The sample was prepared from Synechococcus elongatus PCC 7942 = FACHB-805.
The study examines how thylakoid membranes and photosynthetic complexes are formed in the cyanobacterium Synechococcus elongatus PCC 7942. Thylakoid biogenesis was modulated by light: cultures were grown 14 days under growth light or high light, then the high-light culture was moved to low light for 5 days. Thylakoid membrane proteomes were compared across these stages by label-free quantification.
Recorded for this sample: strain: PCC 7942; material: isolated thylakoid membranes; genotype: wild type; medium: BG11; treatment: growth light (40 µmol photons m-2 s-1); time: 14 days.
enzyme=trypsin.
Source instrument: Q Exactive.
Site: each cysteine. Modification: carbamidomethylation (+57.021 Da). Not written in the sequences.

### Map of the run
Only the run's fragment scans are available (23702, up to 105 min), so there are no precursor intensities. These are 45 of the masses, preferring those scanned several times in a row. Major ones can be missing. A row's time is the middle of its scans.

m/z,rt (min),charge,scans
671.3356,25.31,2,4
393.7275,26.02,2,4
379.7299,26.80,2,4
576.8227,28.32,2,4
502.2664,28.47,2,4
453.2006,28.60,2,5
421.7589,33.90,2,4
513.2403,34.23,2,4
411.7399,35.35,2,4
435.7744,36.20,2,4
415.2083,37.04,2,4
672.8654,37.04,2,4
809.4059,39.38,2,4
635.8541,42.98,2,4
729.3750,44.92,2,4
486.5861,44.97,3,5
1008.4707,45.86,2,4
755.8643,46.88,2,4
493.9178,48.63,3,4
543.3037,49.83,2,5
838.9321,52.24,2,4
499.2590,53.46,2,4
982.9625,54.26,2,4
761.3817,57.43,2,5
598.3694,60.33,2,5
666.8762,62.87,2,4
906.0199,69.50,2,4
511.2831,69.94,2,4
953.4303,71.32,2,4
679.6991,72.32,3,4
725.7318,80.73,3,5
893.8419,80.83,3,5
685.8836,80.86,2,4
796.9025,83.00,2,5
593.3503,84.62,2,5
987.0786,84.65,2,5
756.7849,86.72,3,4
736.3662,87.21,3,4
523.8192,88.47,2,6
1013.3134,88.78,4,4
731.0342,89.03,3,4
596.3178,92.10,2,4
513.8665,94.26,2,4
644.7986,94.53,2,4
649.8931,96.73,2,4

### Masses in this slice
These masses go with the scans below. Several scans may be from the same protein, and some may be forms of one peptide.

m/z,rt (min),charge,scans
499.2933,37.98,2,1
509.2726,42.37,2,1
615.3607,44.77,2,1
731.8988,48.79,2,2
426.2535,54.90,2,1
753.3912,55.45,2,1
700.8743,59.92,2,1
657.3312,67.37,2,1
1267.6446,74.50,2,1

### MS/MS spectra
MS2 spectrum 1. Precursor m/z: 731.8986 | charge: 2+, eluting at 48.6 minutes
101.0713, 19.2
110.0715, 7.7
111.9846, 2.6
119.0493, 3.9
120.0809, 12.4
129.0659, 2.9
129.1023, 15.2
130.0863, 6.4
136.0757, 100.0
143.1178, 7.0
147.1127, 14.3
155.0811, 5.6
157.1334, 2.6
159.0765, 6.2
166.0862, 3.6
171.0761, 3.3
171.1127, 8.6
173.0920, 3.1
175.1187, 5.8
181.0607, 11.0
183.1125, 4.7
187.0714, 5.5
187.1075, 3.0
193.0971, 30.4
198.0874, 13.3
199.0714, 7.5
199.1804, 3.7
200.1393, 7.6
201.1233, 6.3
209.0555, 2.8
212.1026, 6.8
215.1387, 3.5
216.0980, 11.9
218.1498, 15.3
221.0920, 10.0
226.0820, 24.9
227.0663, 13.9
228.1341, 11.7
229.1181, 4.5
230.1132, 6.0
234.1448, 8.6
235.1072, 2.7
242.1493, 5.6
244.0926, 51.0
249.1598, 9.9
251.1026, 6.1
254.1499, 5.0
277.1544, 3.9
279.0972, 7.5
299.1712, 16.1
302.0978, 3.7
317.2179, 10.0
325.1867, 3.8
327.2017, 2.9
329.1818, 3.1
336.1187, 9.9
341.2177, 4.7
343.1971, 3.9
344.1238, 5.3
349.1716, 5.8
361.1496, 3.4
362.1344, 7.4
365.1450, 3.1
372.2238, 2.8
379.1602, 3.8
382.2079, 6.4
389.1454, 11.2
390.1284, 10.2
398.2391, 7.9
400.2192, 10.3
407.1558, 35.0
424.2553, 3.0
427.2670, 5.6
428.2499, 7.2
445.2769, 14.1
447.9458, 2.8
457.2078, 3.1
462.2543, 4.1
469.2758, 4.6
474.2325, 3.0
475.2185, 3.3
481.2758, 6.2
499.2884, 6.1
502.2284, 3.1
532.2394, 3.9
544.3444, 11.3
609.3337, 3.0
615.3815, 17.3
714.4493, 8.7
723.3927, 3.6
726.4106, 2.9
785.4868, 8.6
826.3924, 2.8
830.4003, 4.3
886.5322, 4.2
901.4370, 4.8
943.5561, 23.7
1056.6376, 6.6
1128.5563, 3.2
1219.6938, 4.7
Ranking:
- QDYLGTAVAVQVAK: 99%
From: Probable cell division inhibitor MinD (Synpcc7942_0220, Q31RR7)
Fragment ions: a_1 at 101.0713 | y_1-18 at 129.1023 | y_1-17 at 130.0863 | imm. Y at 136.0757 | internal-LG-28 at 143.1178 | y_1 at 147.1127 | internal-TA-18 at 155.0811 | internal-GT at 159.0765 | internal-LG at 171.1127 | internal-TA at 173.0920 | y_2-18 at 200.1393 | y_2-17 at 201.1233 | internal-GTA-18 at 212.1026 | a_2 at 216.0980 | y_2 at 218.1498 | b_2-18 at 226.0820 | b_2-17 at 227.0663 | internal-VQ at 228.1341 | internal-GTA at 230.1132 | internal-AVA at 242.1493 | b_2 at 244.0926 | internal-YL-28 at 249.1598 | internal-DY-28 at 251.1026 | internal-YL at 277.1544 | internal-DY at 279.0972 | internal-AVQ at 299.1712 | y_3 at 317.2179 | internal-VQV at 327.2017 | internal-GTAV at 329.1818 | internal-AVAV at 341.2177 | internal-LGTA at 343.1971 | a_3 at 379.1602 | b_3-18 at 389.1454 | b_3-17 at 390.1284 | internal-VAVQ at 398.2391 | b_3 at 407.1558 | y_4-18 at 427.2670 | y_4-17 at 428.2499 | y_4 at 445.2769 | b_4-18 at 502.2284 | y_5 at 544.3444 | y_6 at 615.3815 | y_7 at 714.4493 | y_8 at 785.4868 | b_8-18 at 830.4003 | y_9 at 886.5322 | b_9-18 at 901.4370 | y_10 at 943.5561 | y_11 at 1056.6376 | y_12 at 1219.6938

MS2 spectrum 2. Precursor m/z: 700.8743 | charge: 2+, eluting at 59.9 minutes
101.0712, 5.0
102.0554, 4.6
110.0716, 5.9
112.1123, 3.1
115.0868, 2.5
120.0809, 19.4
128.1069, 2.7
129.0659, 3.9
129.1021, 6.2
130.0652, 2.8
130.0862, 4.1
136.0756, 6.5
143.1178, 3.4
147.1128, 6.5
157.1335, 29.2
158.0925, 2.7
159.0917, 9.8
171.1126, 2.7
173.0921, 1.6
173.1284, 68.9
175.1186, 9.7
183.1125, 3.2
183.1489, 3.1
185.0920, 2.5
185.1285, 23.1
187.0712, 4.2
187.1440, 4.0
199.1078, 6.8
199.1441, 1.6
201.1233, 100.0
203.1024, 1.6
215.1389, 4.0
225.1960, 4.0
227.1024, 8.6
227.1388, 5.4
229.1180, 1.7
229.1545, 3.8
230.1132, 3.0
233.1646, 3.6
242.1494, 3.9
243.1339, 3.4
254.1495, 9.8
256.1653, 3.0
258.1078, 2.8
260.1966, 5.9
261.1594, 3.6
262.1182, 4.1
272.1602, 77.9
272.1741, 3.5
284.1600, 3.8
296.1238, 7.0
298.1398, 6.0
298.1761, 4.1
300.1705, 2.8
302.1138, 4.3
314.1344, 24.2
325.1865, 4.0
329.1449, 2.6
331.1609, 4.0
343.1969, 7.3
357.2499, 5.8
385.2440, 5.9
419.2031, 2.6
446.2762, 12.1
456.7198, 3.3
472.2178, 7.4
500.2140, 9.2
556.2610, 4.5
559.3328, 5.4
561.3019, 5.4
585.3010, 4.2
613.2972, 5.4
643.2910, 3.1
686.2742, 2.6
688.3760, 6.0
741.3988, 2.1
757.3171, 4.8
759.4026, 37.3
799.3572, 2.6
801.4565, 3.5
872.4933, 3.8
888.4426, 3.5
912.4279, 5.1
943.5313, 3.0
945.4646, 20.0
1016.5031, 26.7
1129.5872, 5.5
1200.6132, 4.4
Ranking:
- SLAIAGEPTDWLK: 99%
From: Uncharacterized protein (Synpcc7942_0652, Q31QI5)
Fragment ions: internal-AG-28 at 101.0712 | imm. E at 102.0554 | internal-AG at 129.0659 | y_1-18 at 129.1021 | y_1-17 at 130.0862 | y_1 at 147.1128 | internal-LA-28 at 157.1335 | imm. W at 159.0917 | internal-PT-28 at 171.1126 | a_2 at 173.1284 | b_2-18 at 183.1125 | internal-LA at 185.1285 | internal-GE at 187.0712 | internal-PT at 199.1078 | b_2 at 201.1233 | internal-EP at 227.1024 | internal-IAG at 242.1494 | b_3-18 at 254.1495 | internal-AIA at 256.1653 | internal-AGE at 258.1078 | y_2 at 260.1966 | b_3 at 272.1602 | internal-WL-28 at 272.1741 | internal-PTD-18 at 296.1238 | internal-WL at 300.1705 | internal-DW at 302.1138 | internal-PTD at 314.1344 | a_4 at 357.2499 | b_4 at 385.2440 | y_3 at 446.2762 | internal-PTDW at 500.2140 | y_4 at 561.3019 | internal-PTDWL at 613.2972 | y_6-18 at 741.3988 | y_6 at 759.4026 | y_7 at 888.4426 | y_8 at 945.4646 | y_9 at 1016.5031 | y_10 at 1129.5872

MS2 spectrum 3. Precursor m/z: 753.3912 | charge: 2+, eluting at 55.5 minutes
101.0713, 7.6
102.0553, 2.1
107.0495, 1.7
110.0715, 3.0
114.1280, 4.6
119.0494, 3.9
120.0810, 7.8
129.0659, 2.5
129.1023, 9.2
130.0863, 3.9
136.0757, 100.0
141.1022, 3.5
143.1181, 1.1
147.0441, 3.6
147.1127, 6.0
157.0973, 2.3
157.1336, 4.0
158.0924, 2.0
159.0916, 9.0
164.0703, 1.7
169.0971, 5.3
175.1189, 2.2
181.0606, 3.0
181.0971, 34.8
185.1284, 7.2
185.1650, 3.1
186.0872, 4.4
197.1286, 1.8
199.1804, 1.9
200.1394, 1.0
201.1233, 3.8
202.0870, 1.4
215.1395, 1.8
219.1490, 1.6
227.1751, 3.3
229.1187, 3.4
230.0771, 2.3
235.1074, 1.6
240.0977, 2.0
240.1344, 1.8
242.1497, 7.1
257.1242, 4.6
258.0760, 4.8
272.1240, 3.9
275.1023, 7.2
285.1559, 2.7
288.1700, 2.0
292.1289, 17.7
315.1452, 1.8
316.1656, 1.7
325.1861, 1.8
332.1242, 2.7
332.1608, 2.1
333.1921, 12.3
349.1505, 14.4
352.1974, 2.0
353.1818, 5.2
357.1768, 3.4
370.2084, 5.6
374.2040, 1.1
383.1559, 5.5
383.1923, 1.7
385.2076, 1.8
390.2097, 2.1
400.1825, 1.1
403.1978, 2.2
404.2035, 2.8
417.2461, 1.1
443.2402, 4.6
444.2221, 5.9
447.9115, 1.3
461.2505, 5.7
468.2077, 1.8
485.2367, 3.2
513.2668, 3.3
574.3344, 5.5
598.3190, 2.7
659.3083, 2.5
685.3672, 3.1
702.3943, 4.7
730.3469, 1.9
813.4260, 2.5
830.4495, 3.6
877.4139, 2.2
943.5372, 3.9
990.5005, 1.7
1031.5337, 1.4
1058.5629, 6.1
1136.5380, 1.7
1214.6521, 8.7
Ranking:
- YQGVDLQQLQWK: 99%
From: Uncharacterized protein (Synpcc7942_0652, Q31QI5)
Fragment ions: imm. Q at 101.0713 | y_1-18 at 129.1023 | y_1-17 at 130.0863 | imm. Y at 136.0757 | y_1 at 147.1127 | internal-GV at 157.0973 | internal-QG-28 at 158.0924 | imm. W at 159.0916 | internal-QG at 186.0872 | internal-DL-28 at 201.1233 | internal-DL at 229.1187 | internal-LQ at 242.1497 | internal-QQ at 257.1242 | internal-GVD at 272.1240 | b_2-17 at 275.1023 | internal-QGV at 285.1559 | b_2 at 292.1289 | internal-QW at 315.1452 | y_2-17 at 316.1656 | b_3-17 at 332.1242 | y_2 at 333.1921 | b_3 at 349.1505 | internal-DLQ at 357.1768 | internal-LQQ at 370.2084 | internal-GVDL at 385.2076 | internal-QGVD at 400.1825 | y_3-18 at 443.2402 | y_3-17 at 444.2221 | y_3 at 461.2505 | internal-DLQQ at 485.2367 | y_4 at 574.3344 | b_6-17 at 659.3083 | y_5-17 at 685.3672 | y_5 at 702.3943 | y_6-17 at 813.4260 | y_6 at 830.4495 | y_7 at 943.5372 | y_8 at 1058.5629 | y_10 at 1214.6521

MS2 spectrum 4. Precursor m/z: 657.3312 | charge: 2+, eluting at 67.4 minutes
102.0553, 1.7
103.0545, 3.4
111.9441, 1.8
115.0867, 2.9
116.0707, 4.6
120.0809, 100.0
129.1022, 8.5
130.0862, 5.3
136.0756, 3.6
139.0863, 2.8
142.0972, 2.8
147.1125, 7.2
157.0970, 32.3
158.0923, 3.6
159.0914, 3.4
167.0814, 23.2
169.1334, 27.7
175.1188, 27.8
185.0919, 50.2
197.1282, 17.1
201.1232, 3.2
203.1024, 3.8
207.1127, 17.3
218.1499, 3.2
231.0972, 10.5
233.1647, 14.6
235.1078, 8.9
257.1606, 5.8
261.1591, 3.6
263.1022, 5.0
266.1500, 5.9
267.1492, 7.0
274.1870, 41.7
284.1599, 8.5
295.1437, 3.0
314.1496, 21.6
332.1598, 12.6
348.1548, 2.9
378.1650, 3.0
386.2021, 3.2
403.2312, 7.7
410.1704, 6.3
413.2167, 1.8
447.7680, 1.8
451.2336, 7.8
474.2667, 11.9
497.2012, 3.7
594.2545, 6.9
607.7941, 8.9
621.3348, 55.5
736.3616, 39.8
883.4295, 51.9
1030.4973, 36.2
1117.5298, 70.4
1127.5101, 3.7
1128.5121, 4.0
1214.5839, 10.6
Ranking:
- VPSFFDFAEVR: 99%
From: Probable cell division inhibitor MinD (Synpcc7942_0220, Q31RR7)
Fragment ions: imm. E at 102.0553 | imm. F at 120.0809 | internal-PS-28 at 157.0970 | y_1-17 at 158.0923 | internal-PS-18 at 167.0814 | a_2 at 169.1334 | y_1 at 175.1188 | internal-PS at 185.0919 | b_2 at 197.1282 | internal-SF-28 at 207.1127 | internal-SF at 235.1078 | y_2-17 at 257.1606 | internal-FD at 263.1022 | b_3-18 at 266.1500 | internal-FF-28 at 267.1492 | y_2 at 274.1870 | b_3 at 284.1599 | internal-FF at 295.1437 | internal-PSF-18 at 314.1496 | internal-PSF at 332.1598 | internal-FAE at 348.1548 | y_3-17 at 386.2021 | y_3 at 403.2312 | internal-FFD at 410.1704 | b_4-18 at 413.2167 | y_4 at 474.2667 | internal-SFFD at 497.2012 | internal-PSFFD at 594.2545 | y_10^2 at 607.7941 | y_5 at 621.3348 | y_6 at 736.3616 | y_7 at 883.4295 | y_8 at 1030.4973 | y_9 at 1117.5298 | y_10 at 1214.5839

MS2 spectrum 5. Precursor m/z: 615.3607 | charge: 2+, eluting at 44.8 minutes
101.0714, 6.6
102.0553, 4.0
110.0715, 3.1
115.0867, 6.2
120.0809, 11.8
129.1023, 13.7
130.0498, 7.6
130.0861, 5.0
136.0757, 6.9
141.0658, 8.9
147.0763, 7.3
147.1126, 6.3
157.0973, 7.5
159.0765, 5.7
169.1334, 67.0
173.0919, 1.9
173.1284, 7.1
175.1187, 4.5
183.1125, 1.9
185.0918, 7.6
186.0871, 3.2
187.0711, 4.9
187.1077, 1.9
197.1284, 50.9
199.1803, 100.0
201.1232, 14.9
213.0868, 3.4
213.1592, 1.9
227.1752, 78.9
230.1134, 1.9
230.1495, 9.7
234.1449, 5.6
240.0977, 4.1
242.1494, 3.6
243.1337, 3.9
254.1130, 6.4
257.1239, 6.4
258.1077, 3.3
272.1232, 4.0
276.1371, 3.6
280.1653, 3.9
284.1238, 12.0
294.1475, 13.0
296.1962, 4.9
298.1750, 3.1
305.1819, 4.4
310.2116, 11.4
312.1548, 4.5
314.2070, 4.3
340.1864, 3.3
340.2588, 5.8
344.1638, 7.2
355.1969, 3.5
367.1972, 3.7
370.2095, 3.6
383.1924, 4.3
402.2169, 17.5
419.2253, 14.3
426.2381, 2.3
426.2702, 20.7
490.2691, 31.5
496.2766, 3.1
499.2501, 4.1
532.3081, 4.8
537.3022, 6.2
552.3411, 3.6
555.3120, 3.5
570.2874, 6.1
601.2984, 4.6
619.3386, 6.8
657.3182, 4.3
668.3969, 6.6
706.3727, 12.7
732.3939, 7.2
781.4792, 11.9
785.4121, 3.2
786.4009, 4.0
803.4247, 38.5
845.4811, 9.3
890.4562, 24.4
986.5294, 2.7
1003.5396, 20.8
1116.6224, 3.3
Ranking:
- ILLSPSSLNASK: 99%
From: Probable cell division inhibitor MinD (Synpcc7942_0220, Q31RR7)
Fragment ions: y_1-18 at 129.1023 | y_1-17 at 130.0861 | internal-AS-18 at 141.0658 | y_1 at 147.1126 | internal-SP-28 at 157.0973 | internal-AS at 159.0765 | internal-LS-28 at 173.1284 | internal-LS-18 at 183.1125 | internal-SP at 185.0918 | internal-NA at 186.0871 | a_2 at 199.1803 | internal-LS at 201.1232 | b_2 at 227.1752 | y_2 at 234.1449 | internal-SPS-18 at 254.1130 | internal-SPS at 272.1232 | internal-LSP-18 at 280.1653 | internal-LLS-18 at 296.1962 | internal-LSP at 298.1750 | y_3 at 305.1819 | internal-LLS at 314.2070 | b_3 at 340.2588 | y_8^2 at 402.2169 | y_4 at 419.2253 | internal-PSSLN at 499.2501 | y_5 at 532.3081 | internal-PSSLNA at 570.2874 | y_6 at 619.3386 | y_7 at 706.3727 | y_8-18 at 785.4121 | y_8-17 at 786.4009 | y_8 at 803.4247 | y_9 at 890.4562 | y_10 at 1003.5396 | y_11 at 1116.6224

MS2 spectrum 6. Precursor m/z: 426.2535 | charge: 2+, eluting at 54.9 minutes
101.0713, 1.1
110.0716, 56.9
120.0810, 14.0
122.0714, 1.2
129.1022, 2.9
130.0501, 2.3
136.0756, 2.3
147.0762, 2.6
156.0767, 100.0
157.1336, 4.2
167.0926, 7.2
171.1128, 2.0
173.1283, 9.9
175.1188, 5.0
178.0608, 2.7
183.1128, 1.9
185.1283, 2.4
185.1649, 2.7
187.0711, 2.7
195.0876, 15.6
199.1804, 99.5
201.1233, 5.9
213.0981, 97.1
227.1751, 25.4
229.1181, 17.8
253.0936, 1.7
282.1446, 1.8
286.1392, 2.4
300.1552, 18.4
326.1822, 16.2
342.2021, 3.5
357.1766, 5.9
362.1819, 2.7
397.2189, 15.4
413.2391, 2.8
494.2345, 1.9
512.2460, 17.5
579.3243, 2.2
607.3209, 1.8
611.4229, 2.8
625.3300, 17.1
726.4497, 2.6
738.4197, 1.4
Ranking:
- LLLDALGH: 99%
From: Uncharacterized protein (Synpcc7942_0652, Q31QI5)
Fragment ions: imm. H at 110.0716 | y_1 at 156.0767 | internal-AL-28 at 157.1336 | internal-LG at 171.1128 | internal-AL at 185.1283 | internal-DA at 187.0711 | y_2-18 at 195.0876 | a_2 at 199.1804 | internal-LD-28 at 201.1233 | y_2 at 213.0981 | b_2 at 227.1751 | internal-LD at 229.1181 | internal-LDA at 300.1552 | y_3 at 326.1822 | internal-LLD at 342.2021 | internal-DALG at 357.1766 | y_4 at 397.2189 | internal-LLDA at 413.2391 | y_5-18 at 494.2345 | y_5 at 512.2460 | y_6-18 at 607.3209 | y_6 at 625.3300 | y_7 at 738.4197

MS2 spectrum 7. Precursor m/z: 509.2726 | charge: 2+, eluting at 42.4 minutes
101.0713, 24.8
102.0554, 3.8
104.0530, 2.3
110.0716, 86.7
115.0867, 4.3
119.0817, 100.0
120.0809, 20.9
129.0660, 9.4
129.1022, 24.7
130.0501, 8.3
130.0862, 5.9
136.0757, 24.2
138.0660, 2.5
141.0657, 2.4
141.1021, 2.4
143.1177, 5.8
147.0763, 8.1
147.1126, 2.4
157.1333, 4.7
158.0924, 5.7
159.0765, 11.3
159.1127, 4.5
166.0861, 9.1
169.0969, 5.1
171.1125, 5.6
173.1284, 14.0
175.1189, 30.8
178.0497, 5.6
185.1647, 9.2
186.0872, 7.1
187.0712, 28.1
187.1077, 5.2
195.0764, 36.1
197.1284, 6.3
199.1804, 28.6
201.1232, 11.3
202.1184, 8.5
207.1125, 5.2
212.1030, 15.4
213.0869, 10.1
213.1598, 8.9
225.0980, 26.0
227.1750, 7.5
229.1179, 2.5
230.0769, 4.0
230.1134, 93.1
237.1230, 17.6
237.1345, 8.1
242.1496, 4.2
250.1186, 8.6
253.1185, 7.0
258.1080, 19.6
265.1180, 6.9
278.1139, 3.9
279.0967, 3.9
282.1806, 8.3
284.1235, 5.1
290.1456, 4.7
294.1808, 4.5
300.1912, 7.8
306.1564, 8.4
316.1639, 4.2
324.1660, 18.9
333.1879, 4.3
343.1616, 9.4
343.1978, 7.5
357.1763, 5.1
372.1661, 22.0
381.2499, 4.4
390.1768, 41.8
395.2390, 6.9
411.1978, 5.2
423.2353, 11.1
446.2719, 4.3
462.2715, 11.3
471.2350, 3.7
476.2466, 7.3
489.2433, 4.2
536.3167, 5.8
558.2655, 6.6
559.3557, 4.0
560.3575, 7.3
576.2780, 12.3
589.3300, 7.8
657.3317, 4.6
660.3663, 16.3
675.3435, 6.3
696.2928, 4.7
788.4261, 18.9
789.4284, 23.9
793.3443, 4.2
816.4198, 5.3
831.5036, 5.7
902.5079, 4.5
Ranking:
- TQIVSVHSF: 99%
From: Probable cell division inhibitor MinD (Synpcc7942_0220, Q31RR7)
Fragment ions: imm. Q at 101.0713 | imm. H at 110.0716 | imm. F at 120.0809 | y_1 at 166.0861 | a_2 at 202.1184 | b_2-18 at 212.1030 | b_2-17 at 213.0869 | b_2 at 230.1134 | y_2 at 253.1185 | internal-IVS-18 at 282.1806 | internal-IVS at 300.1912 | internal-SVH-18 at 306.1564 | internal-SVH at 324.1660 | b_3 at 343.1978 | y_3-18 at 372.1661 | y_3 at 390.1768 | internal-SVHS at 411.1978 | internal-VSVH at 423.2353 | y_4-18 at 471.2350 | y_4 at 489.2433 | y_5-18 at 558.2655 | y_5 at 576.2780 | y_6-18 at 657.3317 | y_6 at 675.3435 | y_7 at 788.4261

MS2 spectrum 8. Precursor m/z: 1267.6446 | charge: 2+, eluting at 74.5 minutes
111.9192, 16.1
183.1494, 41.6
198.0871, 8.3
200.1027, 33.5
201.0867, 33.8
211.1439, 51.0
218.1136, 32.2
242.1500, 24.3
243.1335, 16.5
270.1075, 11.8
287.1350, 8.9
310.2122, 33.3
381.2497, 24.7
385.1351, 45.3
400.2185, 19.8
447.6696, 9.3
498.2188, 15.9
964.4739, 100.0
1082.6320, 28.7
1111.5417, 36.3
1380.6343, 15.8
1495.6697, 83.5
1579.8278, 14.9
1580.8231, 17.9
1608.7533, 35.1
Ranking: unassigned

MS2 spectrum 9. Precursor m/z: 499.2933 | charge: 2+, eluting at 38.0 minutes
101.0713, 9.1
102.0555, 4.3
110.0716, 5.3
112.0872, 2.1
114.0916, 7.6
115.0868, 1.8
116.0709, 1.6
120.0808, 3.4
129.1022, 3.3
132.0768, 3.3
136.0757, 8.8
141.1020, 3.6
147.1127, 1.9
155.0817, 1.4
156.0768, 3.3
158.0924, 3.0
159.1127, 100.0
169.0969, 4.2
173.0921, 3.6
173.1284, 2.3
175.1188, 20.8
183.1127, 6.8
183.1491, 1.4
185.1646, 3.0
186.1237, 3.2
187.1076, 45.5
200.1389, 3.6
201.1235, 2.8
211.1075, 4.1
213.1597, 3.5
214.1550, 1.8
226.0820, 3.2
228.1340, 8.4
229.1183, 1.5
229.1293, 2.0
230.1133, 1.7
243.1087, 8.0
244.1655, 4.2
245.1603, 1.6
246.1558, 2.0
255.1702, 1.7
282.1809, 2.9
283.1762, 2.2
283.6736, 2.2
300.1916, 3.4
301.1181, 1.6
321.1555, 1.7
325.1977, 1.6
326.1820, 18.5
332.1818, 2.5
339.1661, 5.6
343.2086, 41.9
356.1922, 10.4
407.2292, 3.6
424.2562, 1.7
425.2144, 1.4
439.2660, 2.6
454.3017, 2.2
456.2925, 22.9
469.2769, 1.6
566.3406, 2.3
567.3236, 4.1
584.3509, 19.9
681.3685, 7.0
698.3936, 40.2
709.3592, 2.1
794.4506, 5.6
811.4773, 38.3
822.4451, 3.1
Ranking:
- SVLNQLPAR: 99%
From: Uncharacterized protein (Synpcc7942_0652, Q31QI5)
Fragment ions: imm. Q at 101.0713 | imm. R-17 at 112.0872 | y_1-17 at 158.0924 | a_2 at 159.1127 | b_2-18 at 169.0969 | y_1 at 175.1188 | internal-VL-28 at 185.1646 | b_2 at 187.1076 | internal-LN-28 at 200.1389 | internal-VL at 213.1597 | internal-LN at 228.1340 | y_2-17 at 229.1293 | internal-NQ at 243.1087 | y_2 at 246.1558 | b_3-18 at 282.1809 | b_3 at 300.1916 | y_3-18 at 325.1977 | y_3-17 at 326.1820 | y_3 at 343.2086 | internal-LNQ at 356.1922 | y_4-17 at 439.2660 | y_4 at 456.2925 | internal-LNQL at 469.2769 | y_5-17 at 567.3236 | y_5 at 584.3509 | y_6-17 at 681.3685 | y_6 at 698.3936 | y_7-17 at 794.4506 | y_7 at 811.4773

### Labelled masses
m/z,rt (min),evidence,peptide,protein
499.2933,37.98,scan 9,SVLNQLPAR,Uncharacterized protein (Q31QI5)
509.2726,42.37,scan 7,TQIVSVHSF,Probable cell division inhibitor MinD (Q31RR7)
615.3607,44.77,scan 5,ILLSPSSLNASK,Probable cell division inhibitor MinD (Q31RR7)
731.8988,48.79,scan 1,QDYLGTAVAVQVAK,Probable cell division inhibitor MinD (Q31RR7)
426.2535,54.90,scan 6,LLLDALGH,Uncharacterized protein (Q31QI5)
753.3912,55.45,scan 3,YQGVDLQQLQWK,Uncharacterized protein (Q31QI5)
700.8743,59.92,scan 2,SLAIAGEPTDWLK,Uncharacterized protein (Q31QI5)
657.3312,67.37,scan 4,VPSFFDFAEVR,Probable cell division inhibitor MinD (Q31RR7)
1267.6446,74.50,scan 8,unlabelled,-

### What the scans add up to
- Scans 1, 4, 5 and 7: 4 peptides of Probable cell division inhibitor MinD (Synpcc7942_0220, Q31RR7). These scans cover residues 2-10, 90-101, 162-175 and 189-199 of its 252 residues.
- Scans 2, 3, 6 and 9: 4 peptides of Uncharacterized protein (Synpcc7942_0652, Q31QI5). These scans cover residues 8-16, 194-201, 292-303 and 478-490 of its 529 residues.